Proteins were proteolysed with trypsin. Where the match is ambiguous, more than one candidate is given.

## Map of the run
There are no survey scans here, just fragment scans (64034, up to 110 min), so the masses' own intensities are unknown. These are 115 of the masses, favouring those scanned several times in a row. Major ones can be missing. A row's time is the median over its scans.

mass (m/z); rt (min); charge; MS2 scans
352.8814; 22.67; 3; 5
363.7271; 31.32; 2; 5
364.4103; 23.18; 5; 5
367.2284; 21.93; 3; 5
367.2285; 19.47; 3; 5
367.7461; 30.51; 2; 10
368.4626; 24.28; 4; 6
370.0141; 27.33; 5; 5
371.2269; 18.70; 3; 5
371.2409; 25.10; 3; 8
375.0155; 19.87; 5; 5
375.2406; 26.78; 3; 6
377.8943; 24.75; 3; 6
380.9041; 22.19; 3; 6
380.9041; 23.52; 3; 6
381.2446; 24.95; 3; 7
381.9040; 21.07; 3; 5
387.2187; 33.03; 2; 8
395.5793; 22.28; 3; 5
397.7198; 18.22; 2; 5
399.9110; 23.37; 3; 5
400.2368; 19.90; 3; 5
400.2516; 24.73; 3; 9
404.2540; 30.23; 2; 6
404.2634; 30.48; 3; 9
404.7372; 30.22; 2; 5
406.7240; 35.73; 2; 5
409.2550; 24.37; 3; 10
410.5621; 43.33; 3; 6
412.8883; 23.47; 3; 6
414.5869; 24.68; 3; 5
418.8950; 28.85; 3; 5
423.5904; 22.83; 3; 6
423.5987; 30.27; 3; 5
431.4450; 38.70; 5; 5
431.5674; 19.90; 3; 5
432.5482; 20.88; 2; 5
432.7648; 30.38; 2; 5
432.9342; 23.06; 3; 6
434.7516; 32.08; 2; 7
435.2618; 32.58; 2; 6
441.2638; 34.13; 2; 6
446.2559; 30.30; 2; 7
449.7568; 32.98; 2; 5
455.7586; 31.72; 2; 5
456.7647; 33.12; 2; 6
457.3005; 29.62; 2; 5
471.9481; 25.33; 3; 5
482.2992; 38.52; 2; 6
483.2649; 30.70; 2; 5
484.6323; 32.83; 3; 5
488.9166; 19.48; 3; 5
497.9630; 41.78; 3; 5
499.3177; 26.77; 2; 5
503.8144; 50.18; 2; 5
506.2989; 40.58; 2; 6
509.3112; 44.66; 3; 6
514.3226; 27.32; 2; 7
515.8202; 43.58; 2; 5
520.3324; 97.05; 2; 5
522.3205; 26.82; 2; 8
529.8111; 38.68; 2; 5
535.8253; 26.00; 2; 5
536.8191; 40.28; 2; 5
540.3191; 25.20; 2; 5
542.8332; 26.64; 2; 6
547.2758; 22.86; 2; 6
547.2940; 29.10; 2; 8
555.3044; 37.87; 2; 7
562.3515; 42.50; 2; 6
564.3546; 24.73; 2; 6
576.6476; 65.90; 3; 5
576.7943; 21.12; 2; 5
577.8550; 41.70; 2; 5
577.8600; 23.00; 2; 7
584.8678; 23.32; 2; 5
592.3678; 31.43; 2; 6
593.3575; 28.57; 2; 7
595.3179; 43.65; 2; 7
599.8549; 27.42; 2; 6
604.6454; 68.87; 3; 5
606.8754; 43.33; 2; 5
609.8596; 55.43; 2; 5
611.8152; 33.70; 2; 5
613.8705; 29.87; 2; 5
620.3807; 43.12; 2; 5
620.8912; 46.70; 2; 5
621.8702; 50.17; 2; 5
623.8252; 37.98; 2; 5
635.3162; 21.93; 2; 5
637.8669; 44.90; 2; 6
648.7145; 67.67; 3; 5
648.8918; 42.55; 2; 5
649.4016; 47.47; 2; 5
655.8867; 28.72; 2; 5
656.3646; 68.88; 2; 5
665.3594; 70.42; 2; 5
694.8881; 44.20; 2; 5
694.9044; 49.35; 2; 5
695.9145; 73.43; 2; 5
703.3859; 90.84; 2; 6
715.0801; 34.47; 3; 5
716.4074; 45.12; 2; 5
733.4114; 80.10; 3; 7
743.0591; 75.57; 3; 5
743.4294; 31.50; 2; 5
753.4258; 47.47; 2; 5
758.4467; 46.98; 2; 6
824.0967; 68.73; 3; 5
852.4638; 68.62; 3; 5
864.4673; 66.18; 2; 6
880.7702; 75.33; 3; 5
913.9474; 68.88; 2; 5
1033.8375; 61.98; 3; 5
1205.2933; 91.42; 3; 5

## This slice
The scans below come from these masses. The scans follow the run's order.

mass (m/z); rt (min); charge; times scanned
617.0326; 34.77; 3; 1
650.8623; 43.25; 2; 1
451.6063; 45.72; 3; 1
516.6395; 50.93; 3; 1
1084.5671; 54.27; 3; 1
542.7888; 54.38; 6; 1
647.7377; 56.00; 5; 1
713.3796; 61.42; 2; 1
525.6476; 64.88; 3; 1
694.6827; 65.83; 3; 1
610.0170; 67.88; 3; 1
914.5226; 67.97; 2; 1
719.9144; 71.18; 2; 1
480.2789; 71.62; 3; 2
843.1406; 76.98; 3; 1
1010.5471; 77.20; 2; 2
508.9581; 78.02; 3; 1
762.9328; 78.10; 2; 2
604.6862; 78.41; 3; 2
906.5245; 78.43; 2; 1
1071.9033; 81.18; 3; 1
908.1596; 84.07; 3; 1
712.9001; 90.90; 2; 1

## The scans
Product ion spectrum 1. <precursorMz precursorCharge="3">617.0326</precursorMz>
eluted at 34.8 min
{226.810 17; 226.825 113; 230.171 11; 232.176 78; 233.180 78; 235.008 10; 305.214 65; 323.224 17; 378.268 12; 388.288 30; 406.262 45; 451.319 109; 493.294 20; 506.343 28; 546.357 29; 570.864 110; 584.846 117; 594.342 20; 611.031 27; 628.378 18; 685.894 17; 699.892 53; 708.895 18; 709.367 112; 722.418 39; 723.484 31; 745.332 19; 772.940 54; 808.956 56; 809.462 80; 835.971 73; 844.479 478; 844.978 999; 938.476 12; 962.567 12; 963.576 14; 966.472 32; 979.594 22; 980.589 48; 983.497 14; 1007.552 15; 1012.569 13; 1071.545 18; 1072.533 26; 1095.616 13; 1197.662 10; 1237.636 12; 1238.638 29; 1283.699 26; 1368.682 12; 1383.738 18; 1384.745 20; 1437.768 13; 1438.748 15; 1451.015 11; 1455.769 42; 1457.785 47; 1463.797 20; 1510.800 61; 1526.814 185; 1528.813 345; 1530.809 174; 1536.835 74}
Possible identities:
1. [+304.2071]-TSTDEQK[+304.2071]K[+304.2071], probability 90%
Interpreted peaks: 451.319 y1; 506.343 y3++; 570.864 y4++; 628.378 y5++; 722.418 y7++; 406.262 b1; 493.294 b2; 594.342 b3; 709.367 b4; 966.472 b6; 699.892 b7++; 378.268 a1; 938.476 a6; 611.031 prec-H2O+++; 305.214 cleaved tag

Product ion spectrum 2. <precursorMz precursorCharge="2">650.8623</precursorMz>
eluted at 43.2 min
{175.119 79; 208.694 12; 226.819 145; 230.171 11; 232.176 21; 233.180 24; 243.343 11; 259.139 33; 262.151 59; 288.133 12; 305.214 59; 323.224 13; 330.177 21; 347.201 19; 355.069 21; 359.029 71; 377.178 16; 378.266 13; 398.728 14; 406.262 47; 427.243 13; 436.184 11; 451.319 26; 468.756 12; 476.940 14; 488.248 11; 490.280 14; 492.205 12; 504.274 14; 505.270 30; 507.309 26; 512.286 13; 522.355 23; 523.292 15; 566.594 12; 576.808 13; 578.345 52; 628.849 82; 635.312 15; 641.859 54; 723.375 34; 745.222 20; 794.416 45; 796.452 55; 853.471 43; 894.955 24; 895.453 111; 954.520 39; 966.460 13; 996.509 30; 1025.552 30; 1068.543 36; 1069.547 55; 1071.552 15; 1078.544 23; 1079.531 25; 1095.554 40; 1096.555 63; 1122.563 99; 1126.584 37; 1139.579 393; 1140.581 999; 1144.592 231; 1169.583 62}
Possible identities:
1. [+304.2071]-TTAAFGTATR, probability 99%
Interpreted peaks: 175.119 y1; 347.201 y3; 505.270 y5; 723.375 y7; 794.416 y8; 895.453 y9; 406.262 b1; 507.309 b2; 578.345 b3; 796.452 b5; 853.471 b6; 954.520 b7; 1025.552 b8; 1126.584 b9; 259.139 y2-NH3; 330.177 y3-NH3; 488.248 y5-NH3; 635.312 y6-NH3; 378.266 a1; 641.859 prec-H2O++; 377.178 int. AFGT; 305.214 cleaved tag

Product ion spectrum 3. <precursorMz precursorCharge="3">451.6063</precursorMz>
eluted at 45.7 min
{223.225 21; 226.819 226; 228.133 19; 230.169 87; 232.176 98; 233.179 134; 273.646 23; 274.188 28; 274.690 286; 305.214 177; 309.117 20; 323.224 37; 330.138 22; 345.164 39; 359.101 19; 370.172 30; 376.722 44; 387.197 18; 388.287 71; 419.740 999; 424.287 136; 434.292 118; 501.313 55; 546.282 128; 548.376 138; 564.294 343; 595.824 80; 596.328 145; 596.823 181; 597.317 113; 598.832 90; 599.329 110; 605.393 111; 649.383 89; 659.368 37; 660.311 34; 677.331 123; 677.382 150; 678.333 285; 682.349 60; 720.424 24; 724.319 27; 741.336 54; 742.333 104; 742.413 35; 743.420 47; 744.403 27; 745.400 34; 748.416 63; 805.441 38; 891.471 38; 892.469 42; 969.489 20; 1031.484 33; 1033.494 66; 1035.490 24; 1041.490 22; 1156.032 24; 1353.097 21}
Possible identities:
1. [+304.2071]-DGSLAGPK[+304.2071], probability 90%
Interpreted peaks: 548.376 y2; 274.690 y2++; 605.393 y3; 564.294 b3; 677.382 b4; 748.416 b5; 805.441 b6; 434.292 y1-NH3; 546.282 b3-H2O; 659.368 b4-H2O; 649.383 a4; 720.424 a5; 305.214 cleaved tag

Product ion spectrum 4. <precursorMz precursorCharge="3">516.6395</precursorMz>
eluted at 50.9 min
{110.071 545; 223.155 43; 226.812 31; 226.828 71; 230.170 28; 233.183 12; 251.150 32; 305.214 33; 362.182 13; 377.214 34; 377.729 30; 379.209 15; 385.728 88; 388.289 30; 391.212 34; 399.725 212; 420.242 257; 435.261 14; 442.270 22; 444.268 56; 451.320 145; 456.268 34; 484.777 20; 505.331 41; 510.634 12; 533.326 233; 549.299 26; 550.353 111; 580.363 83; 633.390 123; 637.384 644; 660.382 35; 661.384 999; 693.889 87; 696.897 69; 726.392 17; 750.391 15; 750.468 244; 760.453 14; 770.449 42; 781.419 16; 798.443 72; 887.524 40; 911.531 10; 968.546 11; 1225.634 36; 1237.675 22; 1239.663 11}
Possible identities:
1. [+304.2071]-DLQHLGEK[+304.2071], probability 99%
Interpreted peaks: 451.320 y1; 580.363 y2; 637.384 y3; 750.468 y4; 887.524 y5; 444.268 y5++; 420.242 b1; 533.326 b2; 661.384 b3; 798.443 b4; 399.725 b4++; 911.531 b5; 456.268 b5++; 968.546 b6; 484.777 b6++; 549.299 b7++; 435.261 y5-H2O++; 781.419 b4-NH3; 391.212 b4-NH3++; 505.331 a2; 633.390 a3; 770.449 a4; 510.634 prec-H2O+++; 223.155 int. HL-CO; 251.150 int. HL; 379.209 int. LQH; 110.071 H immonium; 305.214 cleaved tag

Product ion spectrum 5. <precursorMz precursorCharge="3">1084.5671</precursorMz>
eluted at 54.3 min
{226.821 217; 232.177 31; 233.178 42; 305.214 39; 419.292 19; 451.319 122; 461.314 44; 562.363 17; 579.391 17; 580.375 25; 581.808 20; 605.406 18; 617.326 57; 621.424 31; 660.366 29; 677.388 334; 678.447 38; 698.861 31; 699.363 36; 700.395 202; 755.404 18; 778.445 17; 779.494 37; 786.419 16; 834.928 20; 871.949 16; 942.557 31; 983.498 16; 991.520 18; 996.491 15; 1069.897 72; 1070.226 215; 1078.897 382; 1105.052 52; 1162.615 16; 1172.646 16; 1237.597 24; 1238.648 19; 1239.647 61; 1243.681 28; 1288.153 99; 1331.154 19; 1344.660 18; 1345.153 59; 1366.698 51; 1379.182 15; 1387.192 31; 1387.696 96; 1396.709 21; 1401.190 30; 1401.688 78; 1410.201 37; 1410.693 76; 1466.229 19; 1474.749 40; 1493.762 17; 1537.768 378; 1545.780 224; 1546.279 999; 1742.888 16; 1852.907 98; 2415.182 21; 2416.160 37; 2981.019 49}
Possible identities:
1. [+304.2071]-RTDAQNTAAYIGNGDRAETYTGGLK[+304.2071], probability 99%
Interpreted peaks: 451.319 y1; 621.424 y3; 678.447 y4; 779.494 y5; 942.557 y6; 1172.646 y8; 1243.681 y9; 700.395 y10++; 786.419 y12++; 1742.888 y14; 871.949 y14++; 1288.153 y22++; 461.314 b1; 562.363 b2; 677.388 b3; 1162.615 b8; 581.808 b8++; 617.326 b9++; 1396.709 b10; 698.861 b10++; 755.404 b11++; 1852.907 b15; 1105.052 b18++; 1401.190 b24++; 834.928 y13-NH3++; 1387.192 y24-H2O++; 660.366 b3-NH3; 996.491 b16-NH3++; 1078.897 prec-NH3+++; 305.214 cleaved tag; 699.363 b10++ M+1; 1387.696 y24-H2O++ M+1; 1401.688 b24++ M+1

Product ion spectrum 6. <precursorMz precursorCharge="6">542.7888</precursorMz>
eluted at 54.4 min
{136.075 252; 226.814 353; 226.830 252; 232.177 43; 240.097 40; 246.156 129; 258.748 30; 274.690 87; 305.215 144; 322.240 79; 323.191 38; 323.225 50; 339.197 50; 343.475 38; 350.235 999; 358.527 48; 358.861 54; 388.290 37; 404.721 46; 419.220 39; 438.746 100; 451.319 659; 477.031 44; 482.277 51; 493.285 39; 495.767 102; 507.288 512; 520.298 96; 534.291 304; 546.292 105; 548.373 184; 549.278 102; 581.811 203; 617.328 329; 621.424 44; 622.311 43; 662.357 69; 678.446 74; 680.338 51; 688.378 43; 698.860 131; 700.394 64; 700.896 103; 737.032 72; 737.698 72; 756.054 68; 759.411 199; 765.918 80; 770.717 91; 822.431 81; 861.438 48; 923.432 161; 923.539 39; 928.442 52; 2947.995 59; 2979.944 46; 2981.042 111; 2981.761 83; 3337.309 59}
The same neutral mass as scan 5, at another charge and at about the same time. The peaks in common include that scan's b8++, b9++, b10++, y1, y3, y4 and y10++.
Possible identities:
1. [+304.2071]-RTDAQNTAAYIGNGDRAETYTGGLK[+304.2071], probability 99%
Interpreted peaks: 451.319 y1; 621.424 y3; 678.446 y4; 700.394 y10++; 339.197 b3++; 438.746 b5++; 495.767 b6++; 546.292 b7++; 581.811 b8++; 617.328 b9++; 698.860 b10++; 737.032 b18+++; 770.717 b19+++; 136.075 Y immonium; 305.215 cleaved tag; 700.896 y10++ M+1

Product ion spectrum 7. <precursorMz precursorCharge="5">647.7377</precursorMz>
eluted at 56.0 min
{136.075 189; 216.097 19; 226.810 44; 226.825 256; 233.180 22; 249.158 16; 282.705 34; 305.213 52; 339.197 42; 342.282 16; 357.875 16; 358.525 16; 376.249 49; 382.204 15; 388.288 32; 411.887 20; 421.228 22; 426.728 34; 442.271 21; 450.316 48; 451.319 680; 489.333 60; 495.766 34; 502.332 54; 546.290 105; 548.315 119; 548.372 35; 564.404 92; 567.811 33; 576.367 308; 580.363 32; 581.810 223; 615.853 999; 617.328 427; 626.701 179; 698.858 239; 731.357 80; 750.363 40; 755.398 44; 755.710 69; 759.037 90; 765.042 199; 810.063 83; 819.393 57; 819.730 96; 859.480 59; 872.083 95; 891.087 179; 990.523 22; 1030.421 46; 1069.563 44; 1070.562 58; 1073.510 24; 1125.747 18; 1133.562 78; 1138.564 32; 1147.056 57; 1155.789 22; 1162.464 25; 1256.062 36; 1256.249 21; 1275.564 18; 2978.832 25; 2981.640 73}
Compared with scan 5, this peptide measures about 17.03 Da lighter. Recurring here: scan 5's b8++, b9++, b10++, b11++ and y1.
Possible identities:
1. [+304.2071]-RTDAQNTAAYIGN[-17.0265]GDRAETYTGGLK[+304.2071], probability 65%
Interpreted peaks: 451.319 y1; 564.404 y2; 282.705 y2++; 339.197 b3++; 990.523 b6; 495.766 b6++; 546.290 b7++; 581.810 b8++; 617.328 b9++; 698.858 b10++; 755.398 b11++; 731.357 b18+++; 1147.056 b19++; 765.042 b19+++; 819.393 b20+++; 872.083 b22+++; 891.087 b23+++; 216.097 int. NT; 136.075 Y immonium; 305.213 cleaved tag; 819.730 b20+++ M+1

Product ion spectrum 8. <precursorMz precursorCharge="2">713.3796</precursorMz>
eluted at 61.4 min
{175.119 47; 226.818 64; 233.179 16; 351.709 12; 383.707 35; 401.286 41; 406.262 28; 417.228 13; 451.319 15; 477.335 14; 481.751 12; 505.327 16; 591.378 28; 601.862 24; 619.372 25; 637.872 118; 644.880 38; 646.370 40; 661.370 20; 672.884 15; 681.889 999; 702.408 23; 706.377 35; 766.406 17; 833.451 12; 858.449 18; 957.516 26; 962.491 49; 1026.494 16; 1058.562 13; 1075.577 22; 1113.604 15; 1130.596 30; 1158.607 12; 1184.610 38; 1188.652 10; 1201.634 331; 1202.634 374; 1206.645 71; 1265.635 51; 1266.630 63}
Possible identities: unknown

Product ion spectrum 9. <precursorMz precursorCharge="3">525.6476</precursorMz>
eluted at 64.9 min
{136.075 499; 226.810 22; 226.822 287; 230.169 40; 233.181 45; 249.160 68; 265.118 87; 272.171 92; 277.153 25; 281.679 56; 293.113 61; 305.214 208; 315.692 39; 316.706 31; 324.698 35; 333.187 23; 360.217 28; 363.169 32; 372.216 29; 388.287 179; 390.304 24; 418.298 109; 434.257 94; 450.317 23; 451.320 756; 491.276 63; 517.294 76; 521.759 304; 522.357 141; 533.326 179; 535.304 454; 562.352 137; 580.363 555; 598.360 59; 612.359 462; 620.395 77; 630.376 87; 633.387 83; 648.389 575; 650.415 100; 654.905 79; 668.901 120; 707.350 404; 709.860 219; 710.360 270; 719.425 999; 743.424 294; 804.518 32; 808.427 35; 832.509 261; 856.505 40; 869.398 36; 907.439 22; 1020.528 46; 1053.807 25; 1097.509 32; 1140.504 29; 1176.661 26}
Possible identities:
1. [+304.2071]-ETIALYEK[+304.2071], probability 99%
Interpreted peaks: 451.320 y1; 580.363 y2; 743.424 y3; 372.216 y3++; 856.505 y4; 434.257 b1; 535.304 b2; 648.389 b3; 719.425 b4; 832.509 b5; 562.352 y2-H2O; 281.679 y2-H2O++; 517.294 b2-H2O; 630.376 b3-H2O; 620.395 a3; 804.518 a5; 249.160 int. LY-CO; 265.118 int. YE-CO; 277.153 int. LY; 293.113 int. YE; 136.075 Y immonium; 305.214 cleaved tag

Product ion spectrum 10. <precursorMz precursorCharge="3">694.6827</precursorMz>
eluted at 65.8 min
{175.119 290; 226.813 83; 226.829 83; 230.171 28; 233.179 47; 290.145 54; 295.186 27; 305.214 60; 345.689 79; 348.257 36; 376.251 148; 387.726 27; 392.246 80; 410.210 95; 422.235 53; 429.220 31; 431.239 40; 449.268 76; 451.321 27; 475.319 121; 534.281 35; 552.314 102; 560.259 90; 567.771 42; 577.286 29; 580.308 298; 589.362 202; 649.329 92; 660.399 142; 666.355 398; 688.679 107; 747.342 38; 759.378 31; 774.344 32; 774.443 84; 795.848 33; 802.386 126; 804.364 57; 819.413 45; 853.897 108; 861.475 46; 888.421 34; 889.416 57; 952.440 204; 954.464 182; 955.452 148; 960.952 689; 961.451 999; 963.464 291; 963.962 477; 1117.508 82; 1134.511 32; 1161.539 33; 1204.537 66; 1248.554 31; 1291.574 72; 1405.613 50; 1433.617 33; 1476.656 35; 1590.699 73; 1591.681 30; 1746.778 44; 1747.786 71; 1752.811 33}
Possible identities:
1. [+304.2071]-AVNANSSWEEIMRDR, probability 99%
Interpreted peaks: 175.119 y1; 290.145 y2; 577.286 y4; 345.689 y5++; 819.413 y6; 410.210 y6++; 567.771 y8++; 747.342 y12++; 804.364 y13++; 853.897 y14++; 376.251 b1; 475.319 b2; 589.362 b3; 660.399 b4; 774.443 b5; 861.475 b6; 954.464 b14++; 429.220 y3-NH3; 560.259 y4-NH3; 802.386 y6-NH3; 1117.508 y8-NH3; 1204.537 y9-NH3; 1291.574 y10-NH3; 1405.613 y11-NH3; 1476.656 y12-NH3; 1590.699 y13-NH3; 795.848 y13-NH3++; 348.257 a1; 688.679 prec-H2O+++; 305.214 cleaved tag

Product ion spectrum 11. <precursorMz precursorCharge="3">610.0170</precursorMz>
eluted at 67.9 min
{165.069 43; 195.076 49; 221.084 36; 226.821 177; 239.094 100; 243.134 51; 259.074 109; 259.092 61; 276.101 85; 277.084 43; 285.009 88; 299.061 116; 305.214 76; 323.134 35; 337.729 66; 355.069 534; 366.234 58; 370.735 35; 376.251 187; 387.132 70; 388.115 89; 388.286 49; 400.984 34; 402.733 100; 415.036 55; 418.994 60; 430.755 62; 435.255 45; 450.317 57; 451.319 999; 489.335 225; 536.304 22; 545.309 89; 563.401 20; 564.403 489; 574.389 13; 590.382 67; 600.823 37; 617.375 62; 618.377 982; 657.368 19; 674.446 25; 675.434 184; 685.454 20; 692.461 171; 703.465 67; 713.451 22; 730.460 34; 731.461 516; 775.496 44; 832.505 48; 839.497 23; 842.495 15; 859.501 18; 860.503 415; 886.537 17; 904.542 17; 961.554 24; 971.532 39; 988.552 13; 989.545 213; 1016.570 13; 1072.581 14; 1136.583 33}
Possible identities:
1. [+304.2071]-ALEIEEM[+15.9949]QLK[+304.2071], probability 99%
Interpreted peaks: 451.319 y1; 564.403 y2; 692.461 y3; 839.497 y4; 376.251 b1; 489.335 b2; 618.377 b3; 731.461 b4; 860.503 b5; 989.545 b6; 1136.583 b7; 674.446 y3-H2O; 675.434 y3-NH3; 775.496 y4-CH4SO; 904.542 y5-CH4SO; 713.451 b4-H2O; 842.495 b5-H2O; 971.532 b6-H2O; 1072.581 b7-CH4SO; 590.382 a3; 703.465 a4; 832.505 a5; 961.554 a6; 243.134 int. LE; 259.074 int. EM[+15.9949]-H2O; 259.092 int. EE; 276.101 int. M[+15.9949]Q; 277.084 int. EM[+15.9949]; 305.214 cleaved tag

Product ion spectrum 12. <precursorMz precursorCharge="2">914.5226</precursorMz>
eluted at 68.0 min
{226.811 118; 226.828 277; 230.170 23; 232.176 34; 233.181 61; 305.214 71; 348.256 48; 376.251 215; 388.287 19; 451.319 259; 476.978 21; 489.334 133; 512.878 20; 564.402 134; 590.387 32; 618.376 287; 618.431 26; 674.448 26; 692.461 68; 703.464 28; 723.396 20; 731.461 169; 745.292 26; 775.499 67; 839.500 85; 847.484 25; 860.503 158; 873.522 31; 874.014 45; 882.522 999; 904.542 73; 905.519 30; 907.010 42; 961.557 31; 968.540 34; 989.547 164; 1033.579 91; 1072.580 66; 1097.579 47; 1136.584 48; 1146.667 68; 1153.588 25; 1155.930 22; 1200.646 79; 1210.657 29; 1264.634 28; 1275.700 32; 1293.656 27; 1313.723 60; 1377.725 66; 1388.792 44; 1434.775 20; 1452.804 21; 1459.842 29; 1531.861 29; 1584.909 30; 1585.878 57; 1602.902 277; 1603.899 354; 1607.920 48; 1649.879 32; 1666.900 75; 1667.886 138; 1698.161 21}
The same neutral mass as scan 11, in a different charge state and at about the same time. Recurring here: that scan's b4, b5, b6, b7, y1, y2, y3 and y4.
Possible identities:
1. [+304.2071]-ALEIEEM[+15.9949]QLK[+304.2071], probability 99%
Interpreted peaks: 451.319 y1; 564.402 y2; 692.461 y3; 839.500 y4; 968.540 y5; 1097.579 y6; 1210.657 y7; 376.251 b1; 489.334 b2; 618.376 b3; 731.461 b4; 860.503 b5; 989.547 b6; 1136.584 b7; 1264.634 b8; 1377.725 b9; 674.448 y3-H2O; 775.499 y4-CH4SO; 904.542 y5-CH4SO; 1033.579 y6-CH4SO; 1146.667 y7-CH4SO; 1275.700 y8-CH4SO; 1388.792 y9-CH4SO; 1434.775 y9-H2O; 1072.580 b7-CH4SO; 1200.646 b8-CH4SO; 1313.723 b9-CH4SO; 348.256 a1; 590.387 a3; 703.464 a4; 961.557 a6; 882.522 prec-CH4SO++; 905.519 prec-H2O++; 305.214 cleaved tag

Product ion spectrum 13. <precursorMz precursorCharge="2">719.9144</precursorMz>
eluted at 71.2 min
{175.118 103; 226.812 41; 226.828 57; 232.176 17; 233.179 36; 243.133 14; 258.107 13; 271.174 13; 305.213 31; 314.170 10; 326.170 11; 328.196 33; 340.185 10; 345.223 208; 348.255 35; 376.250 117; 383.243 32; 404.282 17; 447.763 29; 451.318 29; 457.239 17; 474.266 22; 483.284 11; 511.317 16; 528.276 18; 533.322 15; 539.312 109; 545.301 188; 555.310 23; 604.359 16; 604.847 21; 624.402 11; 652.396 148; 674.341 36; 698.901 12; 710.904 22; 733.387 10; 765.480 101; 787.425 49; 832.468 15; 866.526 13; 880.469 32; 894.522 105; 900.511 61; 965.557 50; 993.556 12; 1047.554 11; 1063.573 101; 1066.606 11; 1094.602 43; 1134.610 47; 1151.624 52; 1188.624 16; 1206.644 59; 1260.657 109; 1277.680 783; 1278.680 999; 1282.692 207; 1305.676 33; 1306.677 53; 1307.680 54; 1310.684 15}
Possible identities:
1. [+304.2071]-AYILEAEGIR, probability 99%
Interpreted peaks: 175.118 y1; 345.223 y3; 474.266 y4; 545.301 y5; 674.341 y6; 787.425 y7; 900.511 y8; 1063.573 y9; 376.250 b1; 539.312 b2; 652.396 b3; 765.480 b4; 894.522 b5; 965.557 b6; 1094.602 b7; 1151.624 b8; 271.174 y2-NH3; 328.196 y3-NH3; 457.239 y4-NH3; 528.276 y5-NH3; 348.255 a1; 511.317 a2; 624.402 a3; 866.526 a5; 1066.606 a7; 710.904 prec-H2O++; 258.107 int. AEG; 314.170 int. LEA; 305.213 cleaved tag

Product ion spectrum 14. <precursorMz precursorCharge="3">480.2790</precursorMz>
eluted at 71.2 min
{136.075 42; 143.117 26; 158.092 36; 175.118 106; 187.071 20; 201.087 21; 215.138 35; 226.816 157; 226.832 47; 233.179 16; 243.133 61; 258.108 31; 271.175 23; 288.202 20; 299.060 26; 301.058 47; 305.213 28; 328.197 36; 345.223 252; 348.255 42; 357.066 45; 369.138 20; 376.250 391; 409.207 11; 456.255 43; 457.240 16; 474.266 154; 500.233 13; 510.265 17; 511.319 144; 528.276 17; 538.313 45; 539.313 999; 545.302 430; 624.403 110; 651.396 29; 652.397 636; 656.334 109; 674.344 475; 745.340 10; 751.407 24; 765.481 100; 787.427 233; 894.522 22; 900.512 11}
Same neutral mass as scan 13, in a different charge state and at about the same time. Recurring here: that scan's b5, y1, y3, y4, y5, y6, y7 and y8.
Possible identities:
1. [+304.2071]-AYILEAEGIR, probability 99%
Interpreted peaks: 175.118 y1; 288.202 y2; 345.223 y3; 474.266 y4; 545.302 y5; 674.344 y6; 787.427 y7; 900.512 y8; 376.250 b1; 539.313 b2; 652.397 b3; 765.481 b4; 894.522 b5; 158.092 y1-NH3; 271.175 y2-NH3; 328.197 y3-NH3; 456.255 y4-H2O; 457.240 y4-NH3; 528.276 y5-NH3; 656.334 y6-H2O; 348.255 a1; 511.319 a2; 624.403 a3; 187.071 int. EG; 201.087 int. EA; 215.138 int. LE-CO; 243.133 int. LE; 258.108 int. AEG; 136.075 Y immonium; 305.213 cleaved tag

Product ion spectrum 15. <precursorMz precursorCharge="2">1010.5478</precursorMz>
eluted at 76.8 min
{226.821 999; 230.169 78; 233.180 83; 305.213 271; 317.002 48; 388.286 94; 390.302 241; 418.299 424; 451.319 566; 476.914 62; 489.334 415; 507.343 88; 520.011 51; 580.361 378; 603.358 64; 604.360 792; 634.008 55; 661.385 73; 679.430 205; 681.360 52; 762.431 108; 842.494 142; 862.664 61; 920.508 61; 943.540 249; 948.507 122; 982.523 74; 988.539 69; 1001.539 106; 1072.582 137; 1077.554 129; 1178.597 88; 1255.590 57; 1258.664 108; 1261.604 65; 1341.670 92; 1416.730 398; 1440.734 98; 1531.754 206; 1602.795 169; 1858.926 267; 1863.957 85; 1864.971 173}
Possible identities:
1. [+304.2071]-LAN[+0.9840]GTWETYVEK[+304.2071], probability 99%
Interpreted peaks: 451.319 y1; 580.361 y2; 679.430 y3; 842.494 y4; 943.540 y5; 1072.582 y6; 1258.664 y7; 1416.730 y9; 1531.754 y10; 1602.795 y11; 418.299 b1; 489.334 b2; 604.360 b3; 661.385 b4; 762.431 b5; 948.507 b6; 1077.554 b7; 1178.597 b8; 1341.670 b9; 1440.734 b10; 390.302 a1; 1001.539 prec-H2O++; 305.213 cleaved tag

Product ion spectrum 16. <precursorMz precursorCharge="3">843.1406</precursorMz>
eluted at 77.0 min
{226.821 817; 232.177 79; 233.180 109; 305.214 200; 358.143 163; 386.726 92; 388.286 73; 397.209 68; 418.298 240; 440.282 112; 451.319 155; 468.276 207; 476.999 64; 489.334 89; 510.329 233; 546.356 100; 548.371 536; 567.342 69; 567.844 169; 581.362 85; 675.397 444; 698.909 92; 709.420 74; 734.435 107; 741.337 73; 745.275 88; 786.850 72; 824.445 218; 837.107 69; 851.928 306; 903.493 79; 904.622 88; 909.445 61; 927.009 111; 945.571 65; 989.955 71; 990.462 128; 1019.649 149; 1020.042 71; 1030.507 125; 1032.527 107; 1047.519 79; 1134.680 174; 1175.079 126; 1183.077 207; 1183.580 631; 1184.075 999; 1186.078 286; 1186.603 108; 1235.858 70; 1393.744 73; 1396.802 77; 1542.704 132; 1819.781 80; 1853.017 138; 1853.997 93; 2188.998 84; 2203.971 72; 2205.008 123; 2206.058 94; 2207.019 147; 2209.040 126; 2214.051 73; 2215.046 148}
Possible identities:
1. [+304.2071]-LAGEPMEVYVN[+0.9840]DK[+304.2071]LIAR, probability 99%
Interpreted peaks: 904.622 y5; 1019.649 y6; 510.329 y6++; 1134.680 y7; 567.844 y7++; 1396.802 y9; 698.909 y9++; 1853.017 y13; 927.009 y13++; 1020.042 y15++; 418.298 b1; 489.334 b2; 546.356 b3; 675.397 b4; 903.493 b6; 1032.527 b7; 1393.744 b10; 358.143 int. EPM; 305.214 cleaved tag

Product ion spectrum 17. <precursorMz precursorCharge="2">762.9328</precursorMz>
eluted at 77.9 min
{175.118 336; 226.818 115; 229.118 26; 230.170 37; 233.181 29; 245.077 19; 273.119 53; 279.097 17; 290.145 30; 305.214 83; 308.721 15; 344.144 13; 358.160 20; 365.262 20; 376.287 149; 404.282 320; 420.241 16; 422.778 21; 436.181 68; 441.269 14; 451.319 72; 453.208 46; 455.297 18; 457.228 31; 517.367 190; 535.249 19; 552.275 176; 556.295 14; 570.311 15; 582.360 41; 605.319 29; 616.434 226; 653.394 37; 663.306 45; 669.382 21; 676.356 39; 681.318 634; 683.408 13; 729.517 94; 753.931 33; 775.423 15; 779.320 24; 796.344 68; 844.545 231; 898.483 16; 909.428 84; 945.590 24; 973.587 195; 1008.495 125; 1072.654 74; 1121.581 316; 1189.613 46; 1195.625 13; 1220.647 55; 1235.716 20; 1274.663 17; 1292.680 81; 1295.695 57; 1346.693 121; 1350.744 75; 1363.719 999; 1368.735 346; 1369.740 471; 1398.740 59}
Possible identities:
1. [+304.2071]-VIVLDEVYDR, probability 99%
Interpreted peaks: 175.118 y1; 290.145 y2; 453.208 y3; 552.275 y4; 681.318 y5; 796.344 y6; 909.428 y7; 1008.495 y8; 1121.581 y9; 404.282 b1; 517.367 b2; 616.434 b3; 729.517 b4; 844.545 b5; 973.587 b6; 1072.654 b7; 1235.716 b8; 1350.744 b9; 273.119 y2-NH3; 436.181 y3-NH3; 535.249 y4-NH3; 663.306 y5-H2O; 779.320 y6-NH3; 376.287 a1; 945.590 a6; 753.931 prec-H2O++; 229.118 int. LD; 245.077 int. DE; 279.097 int. YD; 344.144 int. DEV; 358.160 int. LDE; 441.269 int. IVLD; 457.228 int. VLDE; 305.214 cleaved tag

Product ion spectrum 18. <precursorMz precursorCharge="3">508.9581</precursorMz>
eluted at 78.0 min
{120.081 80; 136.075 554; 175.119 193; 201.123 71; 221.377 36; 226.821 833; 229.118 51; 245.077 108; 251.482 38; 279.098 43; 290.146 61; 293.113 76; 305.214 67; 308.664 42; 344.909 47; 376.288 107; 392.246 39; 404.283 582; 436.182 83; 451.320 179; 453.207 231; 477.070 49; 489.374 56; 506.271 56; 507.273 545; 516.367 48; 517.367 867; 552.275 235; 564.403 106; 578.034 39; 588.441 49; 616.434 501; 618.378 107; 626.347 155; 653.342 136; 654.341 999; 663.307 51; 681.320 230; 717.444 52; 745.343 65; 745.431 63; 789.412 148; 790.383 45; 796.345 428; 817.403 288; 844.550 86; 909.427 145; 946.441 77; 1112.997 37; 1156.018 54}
Same neutral mass as scan 17, in a different charge state and at about the same time. Shared peaks include scan 17's b5, y1, y2, y3, y4, y5, y6 and y7.
Possible identities:
1. [+304.2071]-VIVLDEVYDR, probability 99%
Interpreted peaks: 175.119 y1; 290.146 y2; 453.207 y3; 552.275 y4; 681.320 y5; 796.345 y6; 909.427 y7; 404.283 b1; 517.367 b2; 616.434 b3; 844.550 b5; 436.182 y3-NH3; 663.307 y5-H2O; 376.288 a1; 489.374 a2; 588.441 a3; 201.123 int. LD-CO; 229.118 int. LD; 245.077 int. DE; 279.098 int. YD; 136.075 Y immonium; 305.214 cleaved tag

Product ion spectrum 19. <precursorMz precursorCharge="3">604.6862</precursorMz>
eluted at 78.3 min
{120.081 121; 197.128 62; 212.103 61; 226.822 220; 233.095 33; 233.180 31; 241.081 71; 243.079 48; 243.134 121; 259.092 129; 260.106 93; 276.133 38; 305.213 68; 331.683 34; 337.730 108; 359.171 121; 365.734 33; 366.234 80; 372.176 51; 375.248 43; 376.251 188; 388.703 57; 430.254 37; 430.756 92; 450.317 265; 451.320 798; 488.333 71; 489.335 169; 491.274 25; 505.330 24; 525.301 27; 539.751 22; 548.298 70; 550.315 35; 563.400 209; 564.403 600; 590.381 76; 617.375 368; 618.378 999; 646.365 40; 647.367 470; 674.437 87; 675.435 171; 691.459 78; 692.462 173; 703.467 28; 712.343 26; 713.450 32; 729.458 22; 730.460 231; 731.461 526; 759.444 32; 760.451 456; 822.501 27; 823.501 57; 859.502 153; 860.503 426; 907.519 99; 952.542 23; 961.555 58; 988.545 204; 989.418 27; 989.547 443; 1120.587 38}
Against scan 11, this peptide measures about 15.99 Da lighter. The peaks in common include that scan's b2, b3, b4, b5, b6, y1, y2 and y3. Shifted by that mass: scan 11's b7 to 1120.587, y4 to 823.501.
Possible identities:
1. [+304.2071]-ALEIEEMQLK[+304.2071], probability 99%
Interpreted peaks: 451.320 y1; 564.403 y2; 692.462 y3; 823.501 y4; 952.542 y5; 376.251 b1; 489.335 b2; 618.378 b3; 731.461 b4; 860.503 b5; 989.547 b6; 1120.587 b7; 675.435 y3-NH3; 713.450 b4-H2O; 590.381 a3; 703.467 a4; 961.555 a6; 241.081 int. EE-H2O; 243.134 int. LE; 259.092 int. EE; 260.106 int. MQ; 372.176 int. EIE; 305.213 cleaved tag

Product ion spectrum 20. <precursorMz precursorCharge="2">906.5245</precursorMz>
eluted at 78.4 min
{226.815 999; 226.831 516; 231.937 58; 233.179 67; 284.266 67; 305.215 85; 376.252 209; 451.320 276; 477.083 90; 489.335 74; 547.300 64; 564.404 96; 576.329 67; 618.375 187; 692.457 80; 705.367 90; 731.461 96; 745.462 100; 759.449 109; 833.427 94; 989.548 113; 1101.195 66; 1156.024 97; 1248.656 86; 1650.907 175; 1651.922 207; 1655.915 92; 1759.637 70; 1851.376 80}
The same neutral mass as scan 19, at another charge and at about the same time. The peaks in common include scan 19's b1, b2, b3, b4, b6, y1, y2 and y3.
Possible identities:
1. [+304.2071]-ALEIEEMQLK[+304.2071], probability 99%
Interpreted peaks: 451.320 y1; 564.404 y2; 692.457 y3; 376.252 b1; 489.335 b2; 618.375 b3; 731.461 b4; 989.548 b6; 1248.656 b8; 305.215 cleaved tag

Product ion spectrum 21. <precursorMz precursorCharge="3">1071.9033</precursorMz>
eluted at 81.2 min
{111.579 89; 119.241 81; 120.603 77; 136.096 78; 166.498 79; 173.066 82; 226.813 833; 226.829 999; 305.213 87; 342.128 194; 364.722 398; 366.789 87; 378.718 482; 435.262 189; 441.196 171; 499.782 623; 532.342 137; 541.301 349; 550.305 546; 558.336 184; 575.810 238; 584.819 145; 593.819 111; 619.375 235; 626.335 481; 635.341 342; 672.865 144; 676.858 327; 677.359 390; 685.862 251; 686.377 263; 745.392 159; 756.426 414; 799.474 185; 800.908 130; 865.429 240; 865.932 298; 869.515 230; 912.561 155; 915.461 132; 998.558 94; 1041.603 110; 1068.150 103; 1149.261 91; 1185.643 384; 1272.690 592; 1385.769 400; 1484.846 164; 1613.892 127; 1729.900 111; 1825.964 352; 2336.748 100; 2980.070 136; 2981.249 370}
Possible identities:
1. [+304.2071]-INSHIETSTTPDEVLSGSEILQAQLAR, probability 99%
Interpreted peaks: 558.336 y5; 799.474 y7; 912.561 y8; 1041.603 y9; 1185.643 y11; 1272.690 y12; 1385.769 y13; 1484.846 y14; 1613.892 y15; 1825.964 y17; 532.342 b2; 619.375 b3; 756.426 b4; 378.718 b4++; 869.515 b5; 435.262 b5++; 998.558 b6; 499.782 b6++; 550.305 b7++; 593.819 b8++; 800.908 b12++; 865.429 b13++; 541.301 y5-NH3; 584.819 b8-H2O++; 635.341 b9-H2O++; 685.862 b10-H2O++; 342.128 int. PDE; 441.196 int. PDEV; 305.213 cleaved tag; 865.932 b13++ M+1

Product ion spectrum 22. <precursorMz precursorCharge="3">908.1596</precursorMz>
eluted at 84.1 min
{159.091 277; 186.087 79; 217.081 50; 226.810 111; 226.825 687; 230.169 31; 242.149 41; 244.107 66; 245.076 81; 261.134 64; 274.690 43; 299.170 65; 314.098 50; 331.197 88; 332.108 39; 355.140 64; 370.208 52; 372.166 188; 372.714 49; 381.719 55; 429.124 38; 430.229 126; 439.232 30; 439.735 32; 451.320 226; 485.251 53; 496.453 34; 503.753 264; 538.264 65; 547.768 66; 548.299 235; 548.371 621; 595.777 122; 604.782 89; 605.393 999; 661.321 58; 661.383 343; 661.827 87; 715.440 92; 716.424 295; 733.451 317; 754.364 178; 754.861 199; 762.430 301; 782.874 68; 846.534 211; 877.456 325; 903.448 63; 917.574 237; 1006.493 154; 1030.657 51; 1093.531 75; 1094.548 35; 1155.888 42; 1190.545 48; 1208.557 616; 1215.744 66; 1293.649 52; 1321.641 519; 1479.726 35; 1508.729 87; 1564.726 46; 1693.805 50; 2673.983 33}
Possible identities:
1. [+304.2071]-GADITDESDLWGQIAIQGPK[+304.2071], probability 99%
Interpreted peaks: 451.320 y1; 548.371 y2; 274.690 y2++; 605.393 y3; 733.451 y4; 846.534 y5; 917.574 y6; 1030.657 y7; 1215.744 y9; 548.299 b3; 661.383 b4; 762.430 b5; 877.456 b6; 1006.493 b7; 1093.531 b8; 1208.557 b9; 1321.641 b10; 715.440 y4-H2O; 716.424 y4-NH3; 1190.545 b9-H2O; 1293.649 a10; 186.087 int. GQ; 217.081 int. TD; 242.149 int. QI; 244.107 int. WG; 245.076 int. DE; 299.170 int. GQI; 314.098 int. DES-H2O; 332.108 int. DES; 370.208 int. GQIA; 372.166 int. WGQ; 485.251 int. LWGQ; 159.091 W immonium

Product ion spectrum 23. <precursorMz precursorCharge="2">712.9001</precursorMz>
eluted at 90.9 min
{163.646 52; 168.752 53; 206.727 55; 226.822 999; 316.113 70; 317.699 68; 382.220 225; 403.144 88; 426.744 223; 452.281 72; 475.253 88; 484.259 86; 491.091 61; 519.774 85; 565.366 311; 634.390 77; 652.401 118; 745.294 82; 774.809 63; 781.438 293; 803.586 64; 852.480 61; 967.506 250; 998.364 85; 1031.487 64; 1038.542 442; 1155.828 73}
Possible identities:
1. [+304.2071]-FISEADALAAL, probability 99%
Interpreted peaks: 452.281 b1; 565.366 b2; 652.401 b3; 781.438 b4; 852.480 b5; 967.506 b6; 1038.542 b7; 634.390 b3-H2O; 316.113 int. EAD; 403.144 int. SEAD

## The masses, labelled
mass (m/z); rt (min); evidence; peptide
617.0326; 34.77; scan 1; [+304.2071]-TSTDEQK[+304.2071]K[+304.2071]
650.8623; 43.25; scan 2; [+304.2071]-TTAAFGTATR
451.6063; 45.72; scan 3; [+304.2071]-DGSLAGPK[+304.2071]
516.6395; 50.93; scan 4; [+304.2071]-DLQHLGEK[+304.2071]
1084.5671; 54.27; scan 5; [+304.2071]-RTDAQNTAAYIGNGDRAETYTGGLK[+304.2071]
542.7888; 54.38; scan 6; [+304.2071]-RTDAQNTAAYIGNGDRAETYTGGLK[+304.2071]
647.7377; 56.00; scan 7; [+304.2071]-RTDAQNTAAYIGN[-17.0265]GDRAETYTGGLK[+304.2071] (uncertain)
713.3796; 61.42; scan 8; unassigned
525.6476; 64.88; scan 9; [+304.2071]-ETIALYEK[+304.2071]
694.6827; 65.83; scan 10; [+304.2071]-AVNANSSWEEIMRDR
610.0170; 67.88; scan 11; [+304.2071]-ALEIEEM[+15.9949]QLK[+304.2071]
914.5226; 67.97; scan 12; [+304.2071]-ALEIEEM[+15.9949]QLK[+304.2071]
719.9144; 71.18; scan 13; [+304.2071]-AYILEAEGIR
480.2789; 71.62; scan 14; [+304.2071]-AYILEAEGIR
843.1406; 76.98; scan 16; [+304.2071]-LAGEPMEVYVN[+0.9840]DK[+304.2071]LIAR
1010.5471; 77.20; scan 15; [+304.2071]-LAN[+0.9840]GTWETYVEK[+304.2071]
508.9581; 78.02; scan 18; [+304.2071]-VIVLDEVYDR
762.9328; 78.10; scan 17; [+304.2071]-VIVLDEVYDR
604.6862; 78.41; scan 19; [+304.2071]-ALEIEEMQLK[+304.2071]
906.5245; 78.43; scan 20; [+304.2071]-ALEIEEMQLK[+304.2071]
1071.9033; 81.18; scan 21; [+304.2071]-INSHIETSTTPDEVLSGSEILQAQLAR
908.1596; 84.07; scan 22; [+304.2071]-GADITDESDLWGQIAIQGPK[+304.2071]
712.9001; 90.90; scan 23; [+304.2071]-FISEADALAAL